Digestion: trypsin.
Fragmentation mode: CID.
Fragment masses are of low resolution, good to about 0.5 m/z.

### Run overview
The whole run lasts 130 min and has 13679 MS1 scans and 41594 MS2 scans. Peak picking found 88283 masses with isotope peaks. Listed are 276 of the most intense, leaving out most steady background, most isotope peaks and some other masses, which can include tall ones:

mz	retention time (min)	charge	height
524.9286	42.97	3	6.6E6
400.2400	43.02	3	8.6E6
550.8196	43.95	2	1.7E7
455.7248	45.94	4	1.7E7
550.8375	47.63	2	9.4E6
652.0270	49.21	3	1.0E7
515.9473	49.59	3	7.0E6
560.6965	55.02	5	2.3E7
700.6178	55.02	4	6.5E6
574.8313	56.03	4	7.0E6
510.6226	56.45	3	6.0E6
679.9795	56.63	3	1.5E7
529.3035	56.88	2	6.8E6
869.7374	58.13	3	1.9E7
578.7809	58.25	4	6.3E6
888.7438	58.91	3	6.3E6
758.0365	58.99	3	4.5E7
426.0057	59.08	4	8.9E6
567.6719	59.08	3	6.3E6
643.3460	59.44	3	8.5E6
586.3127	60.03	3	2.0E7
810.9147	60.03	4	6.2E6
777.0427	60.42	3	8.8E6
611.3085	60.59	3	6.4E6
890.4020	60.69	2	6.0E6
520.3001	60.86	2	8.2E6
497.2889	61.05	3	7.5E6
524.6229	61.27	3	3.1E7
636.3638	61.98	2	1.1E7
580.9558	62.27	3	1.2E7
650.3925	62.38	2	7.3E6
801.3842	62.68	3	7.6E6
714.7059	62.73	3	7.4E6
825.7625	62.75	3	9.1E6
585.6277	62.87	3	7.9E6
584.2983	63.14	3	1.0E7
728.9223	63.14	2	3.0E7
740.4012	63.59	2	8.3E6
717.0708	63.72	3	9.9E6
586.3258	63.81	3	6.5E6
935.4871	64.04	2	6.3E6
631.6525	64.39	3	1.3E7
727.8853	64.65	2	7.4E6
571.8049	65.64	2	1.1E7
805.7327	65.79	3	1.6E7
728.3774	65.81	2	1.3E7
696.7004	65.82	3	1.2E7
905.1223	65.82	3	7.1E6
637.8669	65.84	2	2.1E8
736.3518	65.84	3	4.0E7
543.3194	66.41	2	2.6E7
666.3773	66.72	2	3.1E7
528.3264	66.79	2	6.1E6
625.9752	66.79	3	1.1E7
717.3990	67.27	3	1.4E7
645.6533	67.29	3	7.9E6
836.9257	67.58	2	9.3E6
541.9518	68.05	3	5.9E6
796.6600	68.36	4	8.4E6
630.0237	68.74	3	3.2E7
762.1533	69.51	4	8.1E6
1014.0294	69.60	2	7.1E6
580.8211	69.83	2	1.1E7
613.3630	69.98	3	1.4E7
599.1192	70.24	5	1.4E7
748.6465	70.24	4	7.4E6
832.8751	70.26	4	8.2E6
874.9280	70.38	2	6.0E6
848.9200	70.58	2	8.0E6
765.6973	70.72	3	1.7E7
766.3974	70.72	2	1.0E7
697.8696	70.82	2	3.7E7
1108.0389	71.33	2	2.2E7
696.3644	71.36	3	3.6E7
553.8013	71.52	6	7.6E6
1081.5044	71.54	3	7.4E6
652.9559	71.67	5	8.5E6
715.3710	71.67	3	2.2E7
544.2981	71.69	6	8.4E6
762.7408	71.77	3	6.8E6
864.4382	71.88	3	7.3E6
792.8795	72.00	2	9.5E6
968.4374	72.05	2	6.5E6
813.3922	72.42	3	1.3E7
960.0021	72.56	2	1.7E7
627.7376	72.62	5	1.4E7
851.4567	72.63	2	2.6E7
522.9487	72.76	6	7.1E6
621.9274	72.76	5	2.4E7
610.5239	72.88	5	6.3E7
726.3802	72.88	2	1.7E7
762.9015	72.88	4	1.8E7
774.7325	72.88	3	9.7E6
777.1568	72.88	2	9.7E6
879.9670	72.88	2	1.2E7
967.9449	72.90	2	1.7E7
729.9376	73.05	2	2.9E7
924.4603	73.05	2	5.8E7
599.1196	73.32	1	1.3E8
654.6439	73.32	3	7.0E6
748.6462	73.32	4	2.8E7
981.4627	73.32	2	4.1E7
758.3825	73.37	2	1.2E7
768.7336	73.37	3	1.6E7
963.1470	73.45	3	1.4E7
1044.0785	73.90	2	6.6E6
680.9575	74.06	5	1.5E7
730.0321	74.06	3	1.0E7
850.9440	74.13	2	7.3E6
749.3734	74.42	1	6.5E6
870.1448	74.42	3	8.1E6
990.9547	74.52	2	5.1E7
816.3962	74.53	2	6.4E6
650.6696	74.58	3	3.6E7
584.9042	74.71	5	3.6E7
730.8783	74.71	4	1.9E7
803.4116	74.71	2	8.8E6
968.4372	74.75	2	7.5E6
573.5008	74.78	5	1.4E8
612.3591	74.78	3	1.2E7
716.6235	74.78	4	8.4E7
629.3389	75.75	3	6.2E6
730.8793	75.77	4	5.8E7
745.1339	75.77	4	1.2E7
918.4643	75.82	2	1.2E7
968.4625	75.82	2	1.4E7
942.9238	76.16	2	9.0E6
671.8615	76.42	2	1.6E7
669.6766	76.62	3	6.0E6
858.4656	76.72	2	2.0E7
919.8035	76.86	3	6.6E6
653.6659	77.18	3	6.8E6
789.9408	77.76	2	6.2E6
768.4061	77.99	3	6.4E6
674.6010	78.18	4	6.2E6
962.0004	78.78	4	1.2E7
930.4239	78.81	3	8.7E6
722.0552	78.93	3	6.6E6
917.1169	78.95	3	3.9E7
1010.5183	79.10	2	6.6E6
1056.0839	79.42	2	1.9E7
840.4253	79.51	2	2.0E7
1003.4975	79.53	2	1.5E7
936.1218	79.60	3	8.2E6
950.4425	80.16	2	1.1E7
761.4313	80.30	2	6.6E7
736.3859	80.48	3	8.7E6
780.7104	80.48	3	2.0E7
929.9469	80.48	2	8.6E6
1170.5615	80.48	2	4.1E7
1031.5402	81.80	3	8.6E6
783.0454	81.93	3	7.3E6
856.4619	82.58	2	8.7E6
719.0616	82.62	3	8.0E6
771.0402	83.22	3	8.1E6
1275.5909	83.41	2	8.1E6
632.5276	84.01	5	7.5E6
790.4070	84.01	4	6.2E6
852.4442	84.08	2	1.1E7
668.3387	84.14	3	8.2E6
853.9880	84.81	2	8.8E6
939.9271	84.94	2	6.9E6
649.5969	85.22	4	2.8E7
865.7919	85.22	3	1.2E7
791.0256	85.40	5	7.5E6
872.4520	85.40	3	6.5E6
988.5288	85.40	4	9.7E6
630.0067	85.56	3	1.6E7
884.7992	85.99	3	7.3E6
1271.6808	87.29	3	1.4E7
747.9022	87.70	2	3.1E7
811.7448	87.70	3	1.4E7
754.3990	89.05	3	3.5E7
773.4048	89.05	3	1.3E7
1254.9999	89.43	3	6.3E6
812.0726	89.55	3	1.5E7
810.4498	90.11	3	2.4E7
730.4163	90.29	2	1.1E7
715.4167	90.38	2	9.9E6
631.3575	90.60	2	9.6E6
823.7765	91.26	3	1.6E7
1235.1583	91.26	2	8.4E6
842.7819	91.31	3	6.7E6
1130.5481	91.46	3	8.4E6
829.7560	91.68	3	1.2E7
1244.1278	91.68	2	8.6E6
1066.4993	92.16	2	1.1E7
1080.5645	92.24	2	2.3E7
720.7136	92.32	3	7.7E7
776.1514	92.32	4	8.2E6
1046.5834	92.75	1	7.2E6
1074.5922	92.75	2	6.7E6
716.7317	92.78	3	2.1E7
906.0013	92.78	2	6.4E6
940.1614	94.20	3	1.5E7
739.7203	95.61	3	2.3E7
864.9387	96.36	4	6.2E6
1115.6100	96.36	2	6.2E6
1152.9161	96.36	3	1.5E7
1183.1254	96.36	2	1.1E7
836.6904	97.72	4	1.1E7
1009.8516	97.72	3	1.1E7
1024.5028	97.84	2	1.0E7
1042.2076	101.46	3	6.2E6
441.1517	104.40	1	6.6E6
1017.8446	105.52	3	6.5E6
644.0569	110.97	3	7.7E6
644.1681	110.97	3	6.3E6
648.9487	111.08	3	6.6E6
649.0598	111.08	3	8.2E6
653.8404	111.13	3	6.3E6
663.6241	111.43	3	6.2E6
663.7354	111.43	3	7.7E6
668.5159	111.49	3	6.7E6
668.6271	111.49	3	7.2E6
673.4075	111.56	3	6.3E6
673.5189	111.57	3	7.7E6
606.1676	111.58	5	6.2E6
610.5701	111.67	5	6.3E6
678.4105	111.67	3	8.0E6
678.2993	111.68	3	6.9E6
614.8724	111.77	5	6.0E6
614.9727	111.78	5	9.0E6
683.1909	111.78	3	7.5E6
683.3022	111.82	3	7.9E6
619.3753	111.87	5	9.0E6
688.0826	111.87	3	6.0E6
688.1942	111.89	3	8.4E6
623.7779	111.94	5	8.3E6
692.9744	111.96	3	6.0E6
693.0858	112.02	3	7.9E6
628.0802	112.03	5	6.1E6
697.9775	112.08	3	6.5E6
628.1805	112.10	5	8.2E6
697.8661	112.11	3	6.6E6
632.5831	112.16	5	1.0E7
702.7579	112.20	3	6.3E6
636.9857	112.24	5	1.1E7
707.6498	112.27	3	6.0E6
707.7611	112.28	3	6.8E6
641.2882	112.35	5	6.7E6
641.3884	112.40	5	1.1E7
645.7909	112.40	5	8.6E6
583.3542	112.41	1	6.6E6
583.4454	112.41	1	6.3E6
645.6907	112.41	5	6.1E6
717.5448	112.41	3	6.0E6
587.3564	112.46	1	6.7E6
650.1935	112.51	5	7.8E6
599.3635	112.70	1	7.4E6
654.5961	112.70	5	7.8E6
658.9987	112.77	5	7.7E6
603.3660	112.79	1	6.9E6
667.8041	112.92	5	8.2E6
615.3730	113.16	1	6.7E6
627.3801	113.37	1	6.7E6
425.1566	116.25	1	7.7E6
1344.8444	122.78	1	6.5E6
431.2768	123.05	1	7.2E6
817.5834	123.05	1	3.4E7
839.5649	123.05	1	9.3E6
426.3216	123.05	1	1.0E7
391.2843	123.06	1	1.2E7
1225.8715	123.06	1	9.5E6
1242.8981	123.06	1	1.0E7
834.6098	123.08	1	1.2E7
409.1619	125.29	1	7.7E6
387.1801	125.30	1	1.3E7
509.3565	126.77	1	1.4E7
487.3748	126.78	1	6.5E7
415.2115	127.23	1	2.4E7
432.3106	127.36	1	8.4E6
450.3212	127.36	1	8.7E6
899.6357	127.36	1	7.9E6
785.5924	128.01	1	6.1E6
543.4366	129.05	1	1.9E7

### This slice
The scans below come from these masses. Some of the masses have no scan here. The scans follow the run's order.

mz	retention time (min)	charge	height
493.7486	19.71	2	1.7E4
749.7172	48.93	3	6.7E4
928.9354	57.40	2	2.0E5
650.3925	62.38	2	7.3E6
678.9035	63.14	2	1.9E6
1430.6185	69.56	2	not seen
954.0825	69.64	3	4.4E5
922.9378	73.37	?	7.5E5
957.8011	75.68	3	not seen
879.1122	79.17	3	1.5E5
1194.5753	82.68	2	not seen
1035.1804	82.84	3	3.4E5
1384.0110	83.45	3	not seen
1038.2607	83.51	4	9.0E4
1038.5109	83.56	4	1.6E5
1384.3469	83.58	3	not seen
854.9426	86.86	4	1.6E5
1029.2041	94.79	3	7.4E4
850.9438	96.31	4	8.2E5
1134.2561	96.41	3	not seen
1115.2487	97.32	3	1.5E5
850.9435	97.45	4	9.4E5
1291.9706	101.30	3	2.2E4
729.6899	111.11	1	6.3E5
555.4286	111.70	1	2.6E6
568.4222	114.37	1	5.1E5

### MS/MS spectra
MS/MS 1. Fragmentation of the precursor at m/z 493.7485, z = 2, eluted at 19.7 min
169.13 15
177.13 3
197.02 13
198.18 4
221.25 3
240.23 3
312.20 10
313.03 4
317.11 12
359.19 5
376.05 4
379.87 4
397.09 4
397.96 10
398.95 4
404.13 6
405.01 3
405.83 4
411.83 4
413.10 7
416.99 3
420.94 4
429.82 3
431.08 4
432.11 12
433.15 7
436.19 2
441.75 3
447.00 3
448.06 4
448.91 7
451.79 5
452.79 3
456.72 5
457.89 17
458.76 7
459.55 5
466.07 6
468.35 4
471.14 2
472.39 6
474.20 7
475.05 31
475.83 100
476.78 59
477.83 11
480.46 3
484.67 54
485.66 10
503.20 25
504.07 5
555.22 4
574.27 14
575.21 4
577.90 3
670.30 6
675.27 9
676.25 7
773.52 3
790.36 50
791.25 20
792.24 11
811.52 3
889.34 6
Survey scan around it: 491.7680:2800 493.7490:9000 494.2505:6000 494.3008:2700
Fragment annotation: 317.11 = y3 +AAR; 432.11 = y4 +D; 503.20 = y5 +A; 574.27 = y6 +A; 675.27 = y7 +T; 790.36 = y8 +D; 889.34 = y9 +V; 197.02 = b2 +PV; 312.20 = b3 +D; 413.10 = b4 +T; 555.22 = b6 +AA; 670.30 = b7 +D; 169.13 = a2; 484.67 = prec-H2O(2+); 504.07 = y5 13C; 575.21 = y6 13C; 791.25 = y8 13C
Matches:
- PVDTAADAAR (prob. 0.99)

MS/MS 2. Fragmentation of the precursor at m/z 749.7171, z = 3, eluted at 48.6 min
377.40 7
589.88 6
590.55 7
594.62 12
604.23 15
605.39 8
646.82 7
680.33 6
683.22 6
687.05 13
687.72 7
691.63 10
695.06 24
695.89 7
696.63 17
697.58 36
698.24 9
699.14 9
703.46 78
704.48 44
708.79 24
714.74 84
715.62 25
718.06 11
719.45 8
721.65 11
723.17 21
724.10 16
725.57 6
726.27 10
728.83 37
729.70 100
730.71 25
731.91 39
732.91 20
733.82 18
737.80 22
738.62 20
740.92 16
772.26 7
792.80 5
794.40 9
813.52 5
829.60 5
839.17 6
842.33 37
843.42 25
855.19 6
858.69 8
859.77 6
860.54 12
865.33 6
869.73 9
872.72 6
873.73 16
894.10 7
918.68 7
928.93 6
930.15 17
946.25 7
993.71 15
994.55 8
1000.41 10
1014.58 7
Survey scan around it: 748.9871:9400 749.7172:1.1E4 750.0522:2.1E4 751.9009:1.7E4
Fragment annotation: nothing assigned
Matches: no peptide assigned

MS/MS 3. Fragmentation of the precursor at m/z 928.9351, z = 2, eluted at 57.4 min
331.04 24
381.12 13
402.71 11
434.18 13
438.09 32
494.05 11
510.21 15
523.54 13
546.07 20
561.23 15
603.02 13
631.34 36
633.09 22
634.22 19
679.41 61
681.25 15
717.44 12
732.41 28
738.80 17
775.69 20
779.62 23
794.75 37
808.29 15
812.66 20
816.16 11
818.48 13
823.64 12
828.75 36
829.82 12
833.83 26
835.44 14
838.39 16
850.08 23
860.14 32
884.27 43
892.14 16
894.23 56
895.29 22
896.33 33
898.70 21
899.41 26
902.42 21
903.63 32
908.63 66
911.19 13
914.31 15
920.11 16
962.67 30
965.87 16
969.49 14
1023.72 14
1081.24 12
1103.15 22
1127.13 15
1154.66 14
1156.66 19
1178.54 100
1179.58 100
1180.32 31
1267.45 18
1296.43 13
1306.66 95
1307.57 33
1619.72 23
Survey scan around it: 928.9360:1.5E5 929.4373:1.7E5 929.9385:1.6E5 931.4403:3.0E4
Fragment annotation: nothing assigned
Matches: unassigned

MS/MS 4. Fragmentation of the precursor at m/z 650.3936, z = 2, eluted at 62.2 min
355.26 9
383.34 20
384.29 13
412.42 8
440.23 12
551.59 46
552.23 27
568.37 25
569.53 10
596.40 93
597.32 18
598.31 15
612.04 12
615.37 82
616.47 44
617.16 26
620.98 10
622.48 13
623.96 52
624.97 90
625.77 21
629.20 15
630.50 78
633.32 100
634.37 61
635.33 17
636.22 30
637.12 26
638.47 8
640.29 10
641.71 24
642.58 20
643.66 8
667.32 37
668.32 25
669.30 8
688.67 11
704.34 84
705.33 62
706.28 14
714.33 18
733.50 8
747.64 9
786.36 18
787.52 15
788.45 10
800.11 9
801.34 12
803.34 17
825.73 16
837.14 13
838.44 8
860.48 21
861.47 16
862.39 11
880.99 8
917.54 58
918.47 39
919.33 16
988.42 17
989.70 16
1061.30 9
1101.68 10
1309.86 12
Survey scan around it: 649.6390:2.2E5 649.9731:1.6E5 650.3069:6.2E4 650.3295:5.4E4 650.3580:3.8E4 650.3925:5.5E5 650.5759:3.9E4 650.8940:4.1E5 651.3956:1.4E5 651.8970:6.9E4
Fragment annotation: 633.32 = y5; 704.34 = y6 +A; 803.34 = y7 +V; 860.48 = y8 +G; 917.54 = y9 +G; 988.42 = y10 +A; 1101.68 = y11 +L; 551.59 = y11(2+); 383.34 = b4; 440.23 = b5 +G; 596.40 = b7 +GV; 667.32 = b8 +A; 615.37 = y5-H2O; 355.26 = a4; 412.42 = a5; 568.37 = a7; 597.32 = b7 13C; 616.47 = y5-H2O 13C; 918.47 = y9 13C
Matches:
- VVLAGGVAPTLFR (prob. 0.99)

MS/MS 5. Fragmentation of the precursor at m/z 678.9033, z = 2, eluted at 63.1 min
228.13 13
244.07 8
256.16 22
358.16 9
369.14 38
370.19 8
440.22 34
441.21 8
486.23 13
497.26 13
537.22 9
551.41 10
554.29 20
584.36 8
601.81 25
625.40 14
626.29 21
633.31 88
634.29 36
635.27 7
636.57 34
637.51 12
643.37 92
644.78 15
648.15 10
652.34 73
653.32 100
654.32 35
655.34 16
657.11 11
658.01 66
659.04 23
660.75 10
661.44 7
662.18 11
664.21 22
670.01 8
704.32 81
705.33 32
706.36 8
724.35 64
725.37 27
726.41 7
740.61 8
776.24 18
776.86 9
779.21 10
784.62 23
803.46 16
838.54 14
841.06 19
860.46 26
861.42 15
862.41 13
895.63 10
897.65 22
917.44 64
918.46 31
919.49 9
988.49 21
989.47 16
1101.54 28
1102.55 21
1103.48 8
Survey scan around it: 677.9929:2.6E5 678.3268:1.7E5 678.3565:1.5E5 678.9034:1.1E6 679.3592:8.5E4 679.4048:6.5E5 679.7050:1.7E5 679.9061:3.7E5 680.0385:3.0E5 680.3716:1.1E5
Compared with scan 4, this peptide measures about 57.02 Da heavier. The peaks in common include scan 4's y5, y6, y8, y9, y10, y11 and y11(2+). Shifted by that mass: scan 4's b4 to 440.22, b5 to 497.26, b7 to 653.32, b8 to 724.35.
Fragment annotation: 633.31 = y5; 704.32 = y6 +A; 860.46 = y8 +GV; 917.44 = y9 +G; 988.49 = y10 +A; 1101.54 = y11 +L; 551.41 = y11(2+); 256.16 = b2 +[+57.0215]-VV; 369.14 = b3 +L; 440.22 = b4 +A; 497.26 = b5 +G; 554.29 = b6 +G; 653.32 = b7 +V; 724.35 = b8 +A; 228.13 = a2; 803.46 = y7 or b9-H2O; 670.01 = prec-H2O(2+); 370.19 = b3 13C; 441.21 = b4 13C; 634.29 = y5 13C; 654.32 = b7 13C; 705.33 = y6 13C; 725.37 = b8 13C; 861.42 = y8 13C; 918.46 = y9 13C; 989.47 = y10 13C; 1102.55 = y11 13C
Matches:
- [+57.0215]-VVLAGGVAPTLFR (prob. 0.65)
- anything else (prob. 0.35)

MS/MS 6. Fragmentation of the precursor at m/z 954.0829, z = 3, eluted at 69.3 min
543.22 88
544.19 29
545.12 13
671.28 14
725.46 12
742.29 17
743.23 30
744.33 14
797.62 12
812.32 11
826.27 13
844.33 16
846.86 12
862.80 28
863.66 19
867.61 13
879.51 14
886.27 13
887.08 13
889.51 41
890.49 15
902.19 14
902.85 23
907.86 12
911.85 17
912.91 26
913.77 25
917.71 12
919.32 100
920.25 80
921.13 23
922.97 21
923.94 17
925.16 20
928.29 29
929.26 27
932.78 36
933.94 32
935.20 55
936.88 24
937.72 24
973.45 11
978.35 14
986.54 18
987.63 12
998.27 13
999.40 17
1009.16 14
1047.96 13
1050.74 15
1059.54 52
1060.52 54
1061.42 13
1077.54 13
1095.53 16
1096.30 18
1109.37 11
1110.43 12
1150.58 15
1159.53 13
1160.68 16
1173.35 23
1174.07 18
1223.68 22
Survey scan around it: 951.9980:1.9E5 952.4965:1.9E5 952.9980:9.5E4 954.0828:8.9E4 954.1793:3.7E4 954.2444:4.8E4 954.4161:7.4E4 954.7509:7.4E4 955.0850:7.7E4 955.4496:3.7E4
Fragment annotation: 543.22 = y5; 671.28 = y6 +Q; 742.29 = y7 +A; 889.51 = y8 +F; 935.20 = y16(2+); 1009.16 = y17(2+) +F; 1059.54 = y18(2+) +T; 743.23 = b7; 844.33 = b8 +T; 986.54 = b17(2+); 1095.53 = b19(2+) +FA; 1159.53 = b20(2+) +Q; 973.45 = b9-H2O; 544.19 = y5 13C; 744.33 = b7 13C; 890.49 = y8 13C
Matches:
- DSLTVQVTFDC[+57.0215]DC[+57.0215]AC[+57.0215]QAFAQPSSPR (prob. 0.90)

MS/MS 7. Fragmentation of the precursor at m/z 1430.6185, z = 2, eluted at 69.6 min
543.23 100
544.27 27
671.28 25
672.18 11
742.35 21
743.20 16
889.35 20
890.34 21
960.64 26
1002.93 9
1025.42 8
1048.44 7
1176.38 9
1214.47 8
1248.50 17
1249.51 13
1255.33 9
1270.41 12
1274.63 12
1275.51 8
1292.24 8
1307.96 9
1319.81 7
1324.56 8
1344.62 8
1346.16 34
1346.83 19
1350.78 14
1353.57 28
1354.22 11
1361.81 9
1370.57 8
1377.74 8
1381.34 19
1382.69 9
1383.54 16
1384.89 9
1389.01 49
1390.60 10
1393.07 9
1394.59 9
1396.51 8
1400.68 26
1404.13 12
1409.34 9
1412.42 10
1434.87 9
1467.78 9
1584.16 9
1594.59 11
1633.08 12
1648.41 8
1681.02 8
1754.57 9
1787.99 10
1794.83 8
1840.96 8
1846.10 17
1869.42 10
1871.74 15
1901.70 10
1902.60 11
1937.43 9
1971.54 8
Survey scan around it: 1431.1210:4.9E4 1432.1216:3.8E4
The same neutral mass as scan 6, at another charge and at about the same time. Shared peaks include that scan's y5, y6, y7 and y8.
Fragment annotation: 543.23 = y5; 671.28 = y6 +Q; 742.35 = y7 +A; 889.35 = y8 +F; 1353.57 = a12; 1248.50 = y11 or b11-H2O; 1594.59 = y14 or b14-H2O; 1754.57 = y15 or b15-H2O; 544.27 = y5 13C; 672.18 = y6 13C
Matches:
- DSLTVQVTFDC[+57.0215]DC[+57.0215]AC[+57.0215]QAFAQPSSPR (prob. 0.99)

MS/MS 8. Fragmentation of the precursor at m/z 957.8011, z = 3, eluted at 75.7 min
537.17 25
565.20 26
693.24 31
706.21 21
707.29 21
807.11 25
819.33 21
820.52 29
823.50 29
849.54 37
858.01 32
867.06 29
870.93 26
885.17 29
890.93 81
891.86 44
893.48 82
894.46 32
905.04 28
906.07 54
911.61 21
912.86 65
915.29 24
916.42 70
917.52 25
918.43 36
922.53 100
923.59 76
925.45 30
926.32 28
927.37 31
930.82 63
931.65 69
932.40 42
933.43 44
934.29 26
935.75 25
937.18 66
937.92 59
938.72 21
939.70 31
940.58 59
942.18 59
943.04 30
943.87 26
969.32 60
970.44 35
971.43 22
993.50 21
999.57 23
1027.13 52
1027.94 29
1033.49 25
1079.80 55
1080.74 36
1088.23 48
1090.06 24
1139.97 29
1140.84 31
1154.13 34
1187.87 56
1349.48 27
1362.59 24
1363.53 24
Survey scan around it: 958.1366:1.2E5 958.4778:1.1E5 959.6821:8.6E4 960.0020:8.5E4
Fragment annotation: 565.20 = y4; 693.24 = y5 +Q; 969.32 = y7 +YL; 707.29 = y12(2+); 890.93 = y15(2+) +DRP; 1027.13 = y18(2+) +GNT; 1139.97 = y20(2+) +IL; 706.21 = b6; 819.33 = b7 +L; 1362.59 = b12; 823.50 = b15(2+) +PDA; 867.06 = b16(2+) +S; 1033.49 = b19(2+) +AVY; 1090.06 = b20(2+) +L; 1154.13 = b21(2+) +Q; 1349.48 = b24(2+) +DFQ; 970.44 = y7 13C; 1363.53 = b12 13C
Matches:
- [+57.0215]-DSSVFILGNTDRPDASAVYLQDFQR (prob. 0.55)
- D[+57.0215]SSVFILGNTDRPDASAVYLQDFQR (prob. 0.05)
- anything else (prob. 0.40)

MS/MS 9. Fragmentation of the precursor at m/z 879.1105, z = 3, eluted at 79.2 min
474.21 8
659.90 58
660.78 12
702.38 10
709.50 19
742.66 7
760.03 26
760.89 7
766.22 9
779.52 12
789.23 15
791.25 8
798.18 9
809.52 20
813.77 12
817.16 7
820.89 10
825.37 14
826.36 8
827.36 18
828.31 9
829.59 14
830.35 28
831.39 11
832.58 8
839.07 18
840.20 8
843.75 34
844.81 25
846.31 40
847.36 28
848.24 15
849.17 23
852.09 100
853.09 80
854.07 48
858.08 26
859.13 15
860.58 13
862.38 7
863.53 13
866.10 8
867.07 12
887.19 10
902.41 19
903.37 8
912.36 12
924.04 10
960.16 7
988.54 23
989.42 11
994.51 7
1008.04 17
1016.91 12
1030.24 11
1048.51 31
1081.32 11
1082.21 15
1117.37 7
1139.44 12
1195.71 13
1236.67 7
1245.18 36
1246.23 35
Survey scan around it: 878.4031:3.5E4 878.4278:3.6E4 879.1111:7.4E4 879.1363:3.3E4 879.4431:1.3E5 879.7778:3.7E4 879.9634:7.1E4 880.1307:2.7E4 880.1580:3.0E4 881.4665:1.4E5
Fragment annotation: 474.21 = y4; 789.23 = y7 +EGE; 846.31 = y8 +G; 1117.37 = y11 +GTI; 862.38 = y16(2+); 912.36 = b8; 709.50 = b12(2+); 760.03 = b13(2+) +T; 839.07 = b15(2+) +GT; 924.04 = b17(2+) +IG; 988.54 = b18(2+) +E; 1016.91 = b19(2+) +G; 1081.32 = b20(2+) +E; 1195.71 = b22(2+) +DL; 1245.18 = b23(2+) +V; 1008.04 = b19-H2O(2+); 847.36 = y8 13C
Matches:
- [+57.0215]-RAEISNAIDQYVTGTIGEGEDLVK (prob. 0.70)
- anything else (prob. 0.30)

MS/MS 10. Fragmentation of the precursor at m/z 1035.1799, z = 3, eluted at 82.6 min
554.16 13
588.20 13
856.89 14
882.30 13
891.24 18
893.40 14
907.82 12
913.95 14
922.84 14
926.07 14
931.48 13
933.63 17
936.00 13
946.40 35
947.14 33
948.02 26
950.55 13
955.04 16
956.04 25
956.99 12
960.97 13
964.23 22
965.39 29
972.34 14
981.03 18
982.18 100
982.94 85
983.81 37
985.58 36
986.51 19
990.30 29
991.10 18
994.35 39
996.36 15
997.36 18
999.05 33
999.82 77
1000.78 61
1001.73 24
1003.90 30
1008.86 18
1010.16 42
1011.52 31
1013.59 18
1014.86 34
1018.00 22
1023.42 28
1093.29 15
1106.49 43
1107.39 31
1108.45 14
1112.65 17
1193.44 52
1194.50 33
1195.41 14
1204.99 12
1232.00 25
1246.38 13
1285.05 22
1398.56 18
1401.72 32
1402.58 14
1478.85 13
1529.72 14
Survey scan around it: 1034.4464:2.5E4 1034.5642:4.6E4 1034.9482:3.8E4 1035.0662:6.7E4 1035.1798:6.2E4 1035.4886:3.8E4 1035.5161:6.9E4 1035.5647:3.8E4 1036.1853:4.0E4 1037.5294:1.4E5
Fragment annotation: nothing assigned
Matches: no peptide assigned

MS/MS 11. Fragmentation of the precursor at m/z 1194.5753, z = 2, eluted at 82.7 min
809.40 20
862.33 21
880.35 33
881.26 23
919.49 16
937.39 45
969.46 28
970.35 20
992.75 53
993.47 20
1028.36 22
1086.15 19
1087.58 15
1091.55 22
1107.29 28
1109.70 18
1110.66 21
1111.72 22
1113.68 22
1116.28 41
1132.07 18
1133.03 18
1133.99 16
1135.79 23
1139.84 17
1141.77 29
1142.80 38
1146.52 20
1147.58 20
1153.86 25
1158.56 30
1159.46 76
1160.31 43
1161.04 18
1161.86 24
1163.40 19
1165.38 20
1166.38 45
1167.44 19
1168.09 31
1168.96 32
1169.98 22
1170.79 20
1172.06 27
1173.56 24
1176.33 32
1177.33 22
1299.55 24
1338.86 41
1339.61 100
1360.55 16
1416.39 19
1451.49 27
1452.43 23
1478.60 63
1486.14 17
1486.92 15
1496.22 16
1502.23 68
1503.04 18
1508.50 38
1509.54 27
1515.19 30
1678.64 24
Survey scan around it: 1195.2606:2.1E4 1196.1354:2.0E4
Fragment annotation: 1028.36 = y9; 1451.49 = y13; 1508.50 = y14 +G; 809.40 = b7; 880.35 = b8 +A; 937.39 = b9 +G; 1360.55 = b13; 862.33 = b8-H2O; 919.49 = b9-H2O; 1452.43 = y13 13C; 1509.54 = y14 13C
Matches:
- ERIPEALAGPPNDFGLFLSDDD (prob. 0.75)
- anything else (prob. 0.25)

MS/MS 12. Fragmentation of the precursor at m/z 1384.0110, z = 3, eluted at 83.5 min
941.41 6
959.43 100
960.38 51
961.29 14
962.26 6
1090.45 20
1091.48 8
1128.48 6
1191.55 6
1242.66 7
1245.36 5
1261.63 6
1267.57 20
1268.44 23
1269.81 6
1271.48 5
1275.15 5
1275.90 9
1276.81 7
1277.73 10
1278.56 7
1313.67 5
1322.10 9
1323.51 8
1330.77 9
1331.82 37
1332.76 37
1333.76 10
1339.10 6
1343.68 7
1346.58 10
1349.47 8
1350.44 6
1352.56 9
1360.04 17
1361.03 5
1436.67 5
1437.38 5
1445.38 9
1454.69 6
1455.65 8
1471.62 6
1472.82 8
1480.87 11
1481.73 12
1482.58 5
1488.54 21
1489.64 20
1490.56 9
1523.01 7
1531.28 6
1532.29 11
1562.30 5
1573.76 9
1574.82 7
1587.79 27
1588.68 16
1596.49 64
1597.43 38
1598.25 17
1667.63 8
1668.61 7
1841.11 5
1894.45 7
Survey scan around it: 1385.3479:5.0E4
Fragment annotation: 959.43 = y9; 1090.45 = y10 +M; 1349.47 = y12 +C[+57.0215]V; 1596.49 = y14 +SC[+57.0215]; 1667.63 = y15 +A; 1267.57 = y23(2+); 1331.82 = y24(2+) +K; 1445.38 = y26(2+) +QV; 1480.87 = y27(2+) +A; 1573.76 = y28(2+) +W; 1261.63 = b10; 1488.54 = b12 +QV; 1128.48 = b19(2+); 1277.73 = b22(2+) +NLA; 941.41 = y9-H2O; 1268.44 = b22-H2O(2+); 960.38 = y9 13C; 1091.48 = y10 13C; 1350.44 = y12 13C; 1489.64 = b12 13C; 1597.43 = y14 13C; 1668.61 = y15 13C
Matches:
- TQLEQLYQWAQVKPNSNQVNLASC[+57.0215]C[+57.0215]VMPPDLTAFAK (prob. 0.90)

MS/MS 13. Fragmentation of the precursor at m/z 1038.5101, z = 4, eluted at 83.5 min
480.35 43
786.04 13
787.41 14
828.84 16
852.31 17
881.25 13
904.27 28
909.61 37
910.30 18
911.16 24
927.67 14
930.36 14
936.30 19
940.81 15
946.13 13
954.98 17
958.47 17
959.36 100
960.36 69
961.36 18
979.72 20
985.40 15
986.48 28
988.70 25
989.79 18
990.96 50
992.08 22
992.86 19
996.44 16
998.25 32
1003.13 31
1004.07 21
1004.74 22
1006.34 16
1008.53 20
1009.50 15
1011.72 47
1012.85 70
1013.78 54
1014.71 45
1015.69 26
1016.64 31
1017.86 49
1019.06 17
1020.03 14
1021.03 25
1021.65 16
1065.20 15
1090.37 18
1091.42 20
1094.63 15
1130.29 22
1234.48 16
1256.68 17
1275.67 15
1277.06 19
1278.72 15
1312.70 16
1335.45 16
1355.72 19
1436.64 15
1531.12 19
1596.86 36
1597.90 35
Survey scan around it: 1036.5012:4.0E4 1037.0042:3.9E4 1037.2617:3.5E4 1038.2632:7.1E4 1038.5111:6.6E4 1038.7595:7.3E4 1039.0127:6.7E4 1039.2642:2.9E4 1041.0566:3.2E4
Fragment annotation: 959.36 = y9; 480.35 = y9(2+); 1090.37 = y10 +M; 1596.86 = y14; 1531.12 = b26(2+); 986.48 = b8-H2O; 960.36 = y9 13C; 1597.90 = y14 13C
Matches:
- TQLEQLYQWAQVKPNSNQVNLASC[+57.0215]C[+57.0215]VMPPDLTAFAK at M+1 (prob. 0.25)
- TQLEQLYQWAQVKPN[+0.9840]SNQVNLASC[+57.0215]C[+57.0215]VMPPDLTAFAK (prob. 0.05)
- anything else (prob. 0.70)

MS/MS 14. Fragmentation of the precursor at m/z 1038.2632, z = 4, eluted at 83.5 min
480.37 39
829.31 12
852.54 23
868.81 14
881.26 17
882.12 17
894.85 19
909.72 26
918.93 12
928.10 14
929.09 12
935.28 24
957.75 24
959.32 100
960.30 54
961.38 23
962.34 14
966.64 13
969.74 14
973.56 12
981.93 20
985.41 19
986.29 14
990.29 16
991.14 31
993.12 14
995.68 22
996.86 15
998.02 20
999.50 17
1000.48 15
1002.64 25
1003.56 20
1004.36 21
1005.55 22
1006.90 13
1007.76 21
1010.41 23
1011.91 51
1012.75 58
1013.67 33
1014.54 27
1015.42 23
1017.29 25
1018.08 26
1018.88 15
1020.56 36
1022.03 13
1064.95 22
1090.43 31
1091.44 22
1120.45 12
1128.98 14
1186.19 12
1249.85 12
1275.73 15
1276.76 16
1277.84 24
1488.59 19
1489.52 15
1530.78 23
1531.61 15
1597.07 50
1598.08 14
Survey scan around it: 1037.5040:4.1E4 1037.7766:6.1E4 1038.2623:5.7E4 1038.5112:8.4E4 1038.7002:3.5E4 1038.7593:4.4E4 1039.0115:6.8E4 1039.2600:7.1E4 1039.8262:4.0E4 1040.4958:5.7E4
The same neutral mass as scan 12, in a different charge state and at about the same time. The peaks in common include that scan's b12, b19(2+), b22(2+), y9 and y10.
Fragment annotation: 959.32 = y9; 480.37 = y9(2+); 1090.43 = y10 +M; 1004.36 = b8; 1488.59 = b12; 1128.98 = b19(2+); 1277.84 = b22(2+) +NLA; 1530.78 = b26(2+); 960.30 = y9 13C; 1091.44 = y10 13C; 1489.52 = b12 13C
Matches:
- TQLEQLYQWAQVKPNSNQVNLASC[+57.0215]C[+57.0215]VMPPDLTAFAK (prob. 0.60)
- anything else (prob. 0.40)

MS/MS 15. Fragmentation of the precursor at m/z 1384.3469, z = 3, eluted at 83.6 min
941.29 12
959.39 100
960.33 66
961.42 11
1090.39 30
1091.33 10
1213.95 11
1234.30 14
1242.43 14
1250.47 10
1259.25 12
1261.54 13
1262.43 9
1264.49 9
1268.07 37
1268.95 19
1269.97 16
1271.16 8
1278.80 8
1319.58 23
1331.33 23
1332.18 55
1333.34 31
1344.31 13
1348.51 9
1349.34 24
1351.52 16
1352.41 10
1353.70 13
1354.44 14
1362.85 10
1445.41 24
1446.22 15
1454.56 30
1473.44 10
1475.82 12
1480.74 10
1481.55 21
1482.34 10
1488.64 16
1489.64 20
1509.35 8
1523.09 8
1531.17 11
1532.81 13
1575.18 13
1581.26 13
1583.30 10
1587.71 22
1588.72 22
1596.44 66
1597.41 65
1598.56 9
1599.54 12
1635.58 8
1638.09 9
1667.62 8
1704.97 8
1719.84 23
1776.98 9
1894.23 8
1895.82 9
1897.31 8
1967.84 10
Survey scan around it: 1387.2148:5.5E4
Fragment annotation: 959.39 = y9; 1090.39 = y10 +M; 1509.35 = y13 +C[+57.0215]C[+57.0215]V; 1667.62 = y15 +AS; 1895.82 = y17 +N[+0.9840]L; 1268.07 = y23(2+); 1332.18 = y24(2+) +K; 1445.41 = y26(2+) +QV; 1638.09 = y29(2+) +QWA; 1719.84 = y30(2+) +Y; 1261.54 = b10; 1488.64 = b12 +QV; 1242.43 = b21(2+); 1531.17 = b26(2+); 1894.23 = b33(2+); 1523.09 = b26-NH3(2+); 1587.71 = b27-H2O(2+); 1481.55 = b25(2+) or y27(2+); 1596.44 = y14 or b27(2+); 960.33 = y9 13C; 1091.33 = y10 13C; 1262.43 = b10 13C
Matches:
- TQLEQLYQWAQVKPNSNQVN[+0.9840]LASC[+57.0215]C[+57.0215]VMPPDLTAFAK (prob. 0.40)
- TQLEQLYQWAQVKPNSN[+0.9840]QVNLASC[+57.0215]C[+57.0215]VMPPDLTAFAK (prob. 0.15)
- TQLEQLYQWAQVKPN[+0.9840]SNQVNLASC[+57.0215]C[+57.0215]VMPPDLTAFAK (prob. 0.15)
- TQLEQLYQWAQVKPNSNQ[+0.9840]VNLASC[+57.0215]C[+57.0215]VMPPDLTAFAK (prob. 0.10)
- anything else (prob. 0.20)

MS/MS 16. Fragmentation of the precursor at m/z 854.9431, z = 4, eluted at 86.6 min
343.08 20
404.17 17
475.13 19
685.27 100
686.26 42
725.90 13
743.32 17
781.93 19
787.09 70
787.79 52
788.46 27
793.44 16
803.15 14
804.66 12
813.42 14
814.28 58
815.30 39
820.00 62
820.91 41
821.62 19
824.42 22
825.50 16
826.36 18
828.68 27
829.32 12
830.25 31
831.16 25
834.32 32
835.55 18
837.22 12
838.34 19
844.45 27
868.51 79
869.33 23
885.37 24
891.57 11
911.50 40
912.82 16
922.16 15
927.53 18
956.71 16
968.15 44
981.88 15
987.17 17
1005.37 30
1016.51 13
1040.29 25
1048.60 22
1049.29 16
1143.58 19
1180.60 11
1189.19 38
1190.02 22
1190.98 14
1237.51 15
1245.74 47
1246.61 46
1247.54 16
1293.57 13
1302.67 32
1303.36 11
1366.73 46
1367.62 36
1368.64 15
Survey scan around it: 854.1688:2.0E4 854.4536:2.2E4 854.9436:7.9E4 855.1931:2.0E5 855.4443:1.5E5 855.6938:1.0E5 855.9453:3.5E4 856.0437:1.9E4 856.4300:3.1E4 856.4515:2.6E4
Fragment annotation: nothing assigned
Matches: unknown

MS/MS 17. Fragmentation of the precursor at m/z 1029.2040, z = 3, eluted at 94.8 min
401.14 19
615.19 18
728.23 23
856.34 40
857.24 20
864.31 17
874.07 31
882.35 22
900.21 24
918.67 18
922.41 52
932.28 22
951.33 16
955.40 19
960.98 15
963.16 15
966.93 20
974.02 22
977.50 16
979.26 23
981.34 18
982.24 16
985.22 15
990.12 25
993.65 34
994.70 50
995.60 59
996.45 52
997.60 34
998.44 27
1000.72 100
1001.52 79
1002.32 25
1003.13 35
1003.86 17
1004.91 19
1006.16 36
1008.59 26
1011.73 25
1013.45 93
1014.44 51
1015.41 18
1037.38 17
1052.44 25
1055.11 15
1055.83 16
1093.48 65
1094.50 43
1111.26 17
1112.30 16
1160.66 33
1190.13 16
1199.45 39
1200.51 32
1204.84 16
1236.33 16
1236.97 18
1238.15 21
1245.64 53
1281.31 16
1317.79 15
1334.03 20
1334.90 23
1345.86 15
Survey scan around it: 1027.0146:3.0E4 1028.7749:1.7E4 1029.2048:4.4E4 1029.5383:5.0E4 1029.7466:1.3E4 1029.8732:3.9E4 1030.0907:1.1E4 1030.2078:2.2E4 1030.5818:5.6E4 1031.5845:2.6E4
Fragment annotation: 401.14 = y3 +EPR; 615.19 = y5 +TL; 728.23 = y6 +L; 856.34 = y7 +Q; 955.40 = y8 +V; 1199.45 = y10 +PF; 932.28 = y17(2+); 1037.38 = y19(2+) +PL; 1093.48 = y20(2+) +L; 1236.97 = y23(2+) +SSL; 900.21 = b9; 1013.45 = b10 +L; 1236.33 = b24(2+); 882.35 = b9-H2O; 1334.03 = b26-H2O(2+); 857.24 = y7 13C; 1014.44 = b10 13C; 1200.51 = y10 13C
Matches:
- VELLSASSLLPLDSN[+0.9840]GSSDPFVQLTLEPR (prob. 0.90)

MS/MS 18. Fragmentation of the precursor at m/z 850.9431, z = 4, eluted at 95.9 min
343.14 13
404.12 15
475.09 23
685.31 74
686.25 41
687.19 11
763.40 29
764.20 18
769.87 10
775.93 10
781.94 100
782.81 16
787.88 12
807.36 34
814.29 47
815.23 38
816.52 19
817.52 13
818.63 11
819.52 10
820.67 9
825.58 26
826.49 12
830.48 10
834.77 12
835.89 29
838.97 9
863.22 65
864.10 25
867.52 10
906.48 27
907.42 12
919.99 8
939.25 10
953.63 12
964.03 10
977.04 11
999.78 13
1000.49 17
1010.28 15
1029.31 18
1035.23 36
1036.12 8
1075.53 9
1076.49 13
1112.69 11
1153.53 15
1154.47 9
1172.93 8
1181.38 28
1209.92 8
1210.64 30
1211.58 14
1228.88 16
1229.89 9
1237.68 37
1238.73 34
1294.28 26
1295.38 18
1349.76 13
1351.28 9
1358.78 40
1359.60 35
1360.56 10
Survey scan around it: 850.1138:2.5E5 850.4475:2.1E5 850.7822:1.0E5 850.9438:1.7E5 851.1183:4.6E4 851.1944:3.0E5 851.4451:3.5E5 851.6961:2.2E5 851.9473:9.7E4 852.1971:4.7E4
Fragment annotation: 404.12 = y4; 475.09 = y5 +A; 685.31 = y7 +PL; 343.14 = y7(2+); 814.29 = y8 +E; 867.52 = y16(2+); 953.63 = y18(2+) +TA; 1010.28 = y19(2+) +L; 1075.53 = y20(2+) +M; 919.99 = y25(3+); 834.77 = b15(2+); 1112.69 = b20(2+); 1237.68 = b22(2+) +HL; 1294.28 = b23(2+) +I; 863.22 = b23(3+); 1358.78 = b24(2+) +E; 1349.76 = b24-H2O(2+); 787.88 = b21(3+) or y22-H2O(3+); 825.58 = b22(3+) or b15-H2O(2+); 686.25 = y7 13C
Matches:
- EGISQEALH[+57.0215]TQMLTAVQEISHLIEPLASAAR (prob. 0.25)
- EGISQE[+57.0215]ALHTQMLTAVQEISHLIEPLASAAR (prob. 0.10)
- E[+57.0215]GISQEALHTQMLTAVQEISHLIEPLASAAR (prob. 0.10)
- [+57.0215]-EGISQEALHTQMLTAVQEISHLIEPLASAAR (prob. 0.05)
- anything else (prob. 0.50)

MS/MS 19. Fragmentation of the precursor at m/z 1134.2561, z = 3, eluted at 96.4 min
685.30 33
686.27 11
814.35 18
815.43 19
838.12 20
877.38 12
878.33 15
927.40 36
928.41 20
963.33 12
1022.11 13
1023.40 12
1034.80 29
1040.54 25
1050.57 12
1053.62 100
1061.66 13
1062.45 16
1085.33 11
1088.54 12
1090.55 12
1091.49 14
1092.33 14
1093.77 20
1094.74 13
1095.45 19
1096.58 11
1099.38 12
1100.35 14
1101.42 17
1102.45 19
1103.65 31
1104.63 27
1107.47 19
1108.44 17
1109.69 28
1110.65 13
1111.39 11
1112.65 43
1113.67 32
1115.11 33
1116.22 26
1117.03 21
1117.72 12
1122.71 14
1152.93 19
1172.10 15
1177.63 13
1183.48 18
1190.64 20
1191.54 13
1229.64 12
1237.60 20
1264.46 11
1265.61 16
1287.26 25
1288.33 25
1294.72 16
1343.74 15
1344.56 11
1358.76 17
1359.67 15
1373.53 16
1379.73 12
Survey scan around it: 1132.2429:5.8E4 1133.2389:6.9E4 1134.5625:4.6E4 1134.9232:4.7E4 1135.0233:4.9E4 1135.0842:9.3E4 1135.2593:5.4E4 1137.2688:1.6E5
Fragment annotation: 685.30 = y7; 814.35 = y8 +E; 927.40 = y9 +I; 1040.54 = y10 +L; 1177.63 = y11 +H; 1264.46 = y12 +S; 1287.26 = y23(2+); 1343.74 = y24(2+) +L; 1112.65 = b20(2+); 1237.60 = b22(2+) +HL; 1358.76 = b24(2+) +IE; 1103.65 = b20-H2O(2+); 686.27 = y7 13C; 928.41 = y9 13C
Matches:
- EGISQEALH[+57.0215]TQMLTAVQEISHLIEPLASAAR (prob. 0.15)
- EGISQEALHTQM[+57.0215]LTAVQEISHLIEPLASAAR (prob. 0.15)
- EGISQEALHTQMLTAVQE[+57.0215]ISHLIEPLASAAR (prob. 0.05)
- anything else (prob. 0.65)

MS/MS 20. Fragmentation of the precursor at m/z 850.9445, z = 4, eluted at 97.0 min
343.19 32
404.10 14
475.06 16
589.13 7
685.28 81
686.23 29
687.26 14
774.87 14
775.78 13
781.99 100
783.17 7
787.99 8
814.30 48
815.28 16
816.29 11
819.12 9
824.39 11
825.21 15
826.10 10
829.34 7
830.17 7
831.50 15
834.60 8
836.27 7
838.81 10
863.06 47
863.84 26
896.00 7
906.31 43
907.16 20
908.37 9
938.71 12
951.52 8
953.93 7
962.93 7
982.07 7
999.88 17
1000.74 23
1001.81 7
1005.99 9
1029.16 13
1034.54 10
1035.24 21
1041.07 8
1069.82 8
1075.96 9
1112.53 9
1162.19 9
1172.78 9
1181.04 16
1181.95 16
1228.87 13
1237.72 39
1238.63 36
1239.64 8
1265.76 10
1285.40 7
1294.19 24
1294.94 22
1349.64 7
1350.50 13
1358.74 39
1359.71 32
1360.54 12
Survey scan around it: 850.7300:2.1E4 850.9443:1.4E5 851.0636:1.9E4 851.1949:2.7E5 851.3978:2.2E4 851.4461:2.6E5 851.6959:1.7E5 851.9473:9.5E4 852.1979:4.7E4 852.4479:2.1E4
Fragment annotation: 404.10 = y4; 475.06 = y5 +A; 685.28 = y7 +PL; 343.19 = y7(2+); 814.30 = y8 +E; 982.07 = y18(2+); 962.93 = y26(3+); 1034.54 = y28(3+) +SQ; 1112.53 = b20(2+); 1181.04 = b21(2+) +H; 1237.72 = b22(2+) +L; 1294.19 = b23(2+) +I; 863.06 = b23(3+); 1358.74 = b24(2+) +E; 906.31 = b24(3+); 938.71 = b25(3+) +P; 1349.64 = b24-H2O(2+); 686.23 = y7 13C; 815.28 = y8 13C
Matches:
- EGISQEALHTQMLTAVQE[+57.0215]ISHLIEPLASAAR (prob. 0.25)
- EGISQEALHTQMLTAVQEISH[+57.0215]LIEPLASAAR (prob. 0.15)
- EGISQEALH[+57.0215]TQMLTAVQEISHLIEPLASAAR (prob. 0.10)
- EGISQEALHTQM[+57.0215]LTAVQEISHLIEPLASAAR (prob. 0.05)
- anything else (prob. 0.45)

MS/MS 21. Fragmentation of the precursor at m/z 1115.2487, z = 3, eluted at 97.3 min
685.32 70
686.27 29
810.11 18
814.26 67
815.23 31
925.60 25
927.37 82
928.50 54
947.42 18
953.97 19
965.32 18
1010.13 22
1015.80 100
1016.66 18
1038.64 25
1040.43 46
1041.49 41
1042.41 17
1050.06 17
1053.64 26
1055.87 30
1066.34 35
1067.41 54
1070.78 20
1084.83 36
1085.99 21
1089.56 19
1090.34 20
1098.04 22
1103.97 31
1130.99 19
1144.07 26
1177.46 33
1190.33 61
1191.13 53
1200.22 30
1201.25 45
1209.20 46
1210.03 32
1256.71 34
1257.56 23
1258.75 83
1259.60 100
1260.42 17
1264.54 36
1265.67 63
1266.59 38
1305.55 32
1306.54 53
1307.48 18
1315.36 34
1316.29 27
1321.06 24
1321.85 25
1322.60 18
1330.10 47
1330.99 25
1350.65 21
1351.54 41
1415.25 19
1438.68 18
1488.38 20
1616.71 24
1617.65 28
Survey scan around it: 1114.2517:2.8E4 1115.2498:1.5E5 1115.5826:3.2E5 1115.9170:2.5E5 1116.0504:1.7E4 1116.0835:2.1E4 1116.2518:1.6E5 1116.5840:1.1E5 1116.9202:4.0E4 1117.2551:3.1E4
Fragment annotation: 685.32 = y7; 814.26 = y8 +E; 927.37 = y9 +I; 1040.43 = y10 +L; 1177.46 = y11 +H; 1264.54 = y12 +S; 1010.13 = y19(2+); 1190.33 = y22(2+) +TQM; 1258.75 = y23(2+) +H; 1315.36 = y24(2+) +L; 1350.65 = y25(2+) +A; 1415.25 = y26(2+) +E; 965.32 = b9; 1066.34 = b10 +T; 1438.68 = b13 +QML; 1209.20 = b22(2+); 1265.67 = b23(2+) +I; 1330.10 = b24(2+) +E; 1616.71 = y15-H2O; 1321.06 = b24-H2O(2+); 686.27 = y7 13C; 815.23 = y8 13C; 928.50 = y9 13C
Matches:
- EGISQEALHTQMLTAVQEISHLIEPLASAAR (prob. 0.90)

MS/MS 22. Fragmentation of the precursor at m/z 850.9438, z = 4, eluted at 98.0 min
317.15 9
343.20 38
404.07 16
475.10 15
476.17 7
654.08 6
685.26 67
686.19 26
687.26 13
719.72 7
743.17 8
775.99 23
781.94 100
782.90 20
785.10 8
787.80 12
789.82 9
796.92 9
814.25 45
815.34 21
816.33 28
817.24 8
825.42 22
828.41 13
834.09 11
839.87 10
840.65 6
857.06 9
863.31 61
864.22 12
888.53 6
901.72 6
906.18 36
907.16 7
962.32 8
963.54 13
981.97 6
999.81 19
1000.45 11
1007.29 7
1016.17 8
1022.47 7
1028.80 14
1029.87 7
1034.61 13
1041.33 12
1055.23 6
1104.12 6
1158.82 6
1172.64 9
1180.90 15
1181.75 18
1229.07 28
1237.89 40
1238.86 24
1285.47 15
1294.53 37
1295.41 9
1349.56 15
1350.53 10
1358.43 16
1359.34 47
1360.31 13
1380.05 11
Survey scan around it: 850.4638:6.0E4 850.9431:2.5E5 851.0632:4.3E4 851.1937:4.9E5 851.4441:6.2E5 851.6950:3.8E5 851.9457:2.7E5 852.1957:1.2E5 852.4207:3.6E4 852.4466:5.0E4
Fragment annotation: 317.15 = y3 +AAR; 404.07 = y4 +S; 475.10 = y5 +A; 685.26 = y7 +PL; 343.20 = y7(2+); 814.25 = y8 +E; 981.97 = y18(2+); 1104.12 = y20(2+) +ML; 1034.61 = y28(3+); 828.41 = b8; 719.72 = b13(2+); 1180.90 = b21(2+); 787.80 = b21(3+); 1237.89 = b22(2+) +L; 825.42 = b22(3+); 1294.53 = b23(2+) +I; 863.31 = b23(3+); 1358.43 = b24(2+) +E; 906.18 = b24(3+); 1022.47 = y10-H2O; 796.92 = b15-H2O(2+); 1349.56 = b24-H2O(2+); 686.19 = y7 13C; 815.34 = y8 13C
Matches:
- EGISQEALHTQMLTAVQEISH[+57.0215]LIEPLASAAR (prob. 0.25)
- EGISQEALHTQMLTAVQE[+57.0215]ISHLIEPLASAAR (prob. 0.10)
- anything else (prob. 0.65)

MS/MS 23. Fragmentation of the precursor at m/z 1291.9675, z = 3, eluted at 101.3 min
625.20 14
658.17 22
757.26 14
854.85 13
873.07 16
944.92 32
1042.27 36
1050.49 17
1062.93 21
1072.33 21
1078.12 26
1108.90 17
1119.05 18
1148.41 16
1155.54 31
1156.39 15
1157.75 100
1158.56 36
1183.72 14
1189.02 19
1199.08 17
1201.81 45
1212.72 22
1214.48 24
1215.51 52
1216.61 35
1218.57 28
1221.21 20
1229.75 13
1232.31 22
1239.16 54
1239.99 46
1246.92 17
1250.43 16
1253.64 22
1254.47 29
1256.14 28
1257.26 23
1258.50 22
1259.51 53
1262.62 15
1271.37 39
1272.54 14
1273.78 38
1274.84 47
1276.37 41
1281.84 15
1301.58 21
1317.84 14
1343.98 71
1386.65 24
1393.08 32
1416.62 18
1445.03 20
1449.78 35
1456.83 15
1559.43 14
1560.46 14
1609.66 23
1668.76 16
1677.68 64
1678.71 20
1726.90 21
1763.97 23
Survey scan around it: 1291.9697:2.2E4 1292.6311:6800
Fragment annotation: 658.17 = y6; 1108.90 = y19(2+); 1157.75 = y20(2+) +P; 1215.51 = y21(2+) +D; 1271.37 = y22(2+) +L; 1393.08 = y24(2+) +EL; 1218.57 = b12; 1050.49 = b20(2+); 1763.97 = b32(2+); 757.26 = y7 or y13(2+); 1445.03 = b26(2+) or b14
Matches:
- GYQGDPSSALLELLDPEQNANFLDHYLDVPVDLSK at M+1 (prob. 0.35)
- GYQGDPSSALLELLDPEQN[+0.9840]ANFLDHYLDVPVDLSK (prob. 0.20)
- GYQGDPSSALLELLDPEQ[+0.9840]NANFLDHYLDVPVDLSK (prob. 0.15)
- GYQGDPSSALLELLDPEQNAN[+0.9840]FLDHYLDVPVDLSK (prob. 0.15)
- anything else (prob. 0.15)

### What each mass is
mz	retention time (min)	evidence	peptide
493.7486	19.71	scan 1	PVDTAADAAR
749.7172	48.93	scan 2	not assigned
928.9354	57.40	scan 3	not assigned
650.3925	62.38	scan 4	VVLAGGVAPTLFR
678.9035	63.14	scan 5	[+57.0215]-VVLAGGVAPTLFR (uncertain)
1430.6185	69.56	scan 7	DSLTVQVTFDC[+57.0215]DC[+57.0215]AC[+57.0215]QAFAQPSSPR
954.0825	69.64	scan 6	DSLTVQVTFDC[+57.0215]DC[+57.0215]AC[+57.0215]QAFAQPSSPR
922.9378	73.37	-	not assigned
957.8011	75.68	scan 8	[+57.0215]-DSSVFILGNTDRPDASAVYLQDFQR (uncertain)
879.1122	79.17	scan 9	[+57.0215]-RAEISNAIDQYVTGTIGEGEDLVK (uncertain)
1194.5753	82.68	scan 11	ERIPEALAGPPNDFGLFLSDDD (uncertain)
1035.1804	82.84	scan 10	not assigned
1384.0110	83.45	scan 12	TQLEQLYQWAQVKPNSNQVNLASC[+57.0215]C[+57.0215]VMPPDLTAFAK
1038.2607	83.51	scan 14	TQLEQLYQWAQVKPNSNQVNLASC[+57.0215]C[+57.0215]VMPPDLTAFAK (uncertain)
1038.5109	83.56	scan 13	TQLEQLYQWAQVKPNSNQVNLASC[+57.0215]C[+57.0215]VMPPDLTAFAK at M+1 (only a guess)
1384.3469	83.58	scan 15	TQLEQLYQWAQVKPNSNQVN[+0.9840]LASC[+57.0215]C[+57.0215]VMPPDLTAFAK (only a guess)
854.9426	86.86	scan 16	not assigned
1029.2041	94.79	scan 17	VELLSASSLLPLDSN[+0.9840]GSSDPFVQLTLEPR
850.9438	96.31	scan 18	EGISQEALH[+57.0215]TQMLTAVQEISHLIEPLASAAR (only a guess)
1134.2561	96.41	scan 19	EGISQEALH[+57.0215]TQMLTAVQEISHLIEPLASAAR (only a guess)
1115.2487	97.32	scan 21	EGISQEALHTQMLTAVQEISHLIEPLASAAR
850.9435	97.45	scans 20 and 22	EGISQEALHTQMLTAVQE[+57.0215]ISHLIEPLASAAR (only a guess)
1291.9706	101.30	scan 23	GYQGDPSSALLELLDPEQNANFLDHYLDVPVDLSK at M+1 (modification uncertain)
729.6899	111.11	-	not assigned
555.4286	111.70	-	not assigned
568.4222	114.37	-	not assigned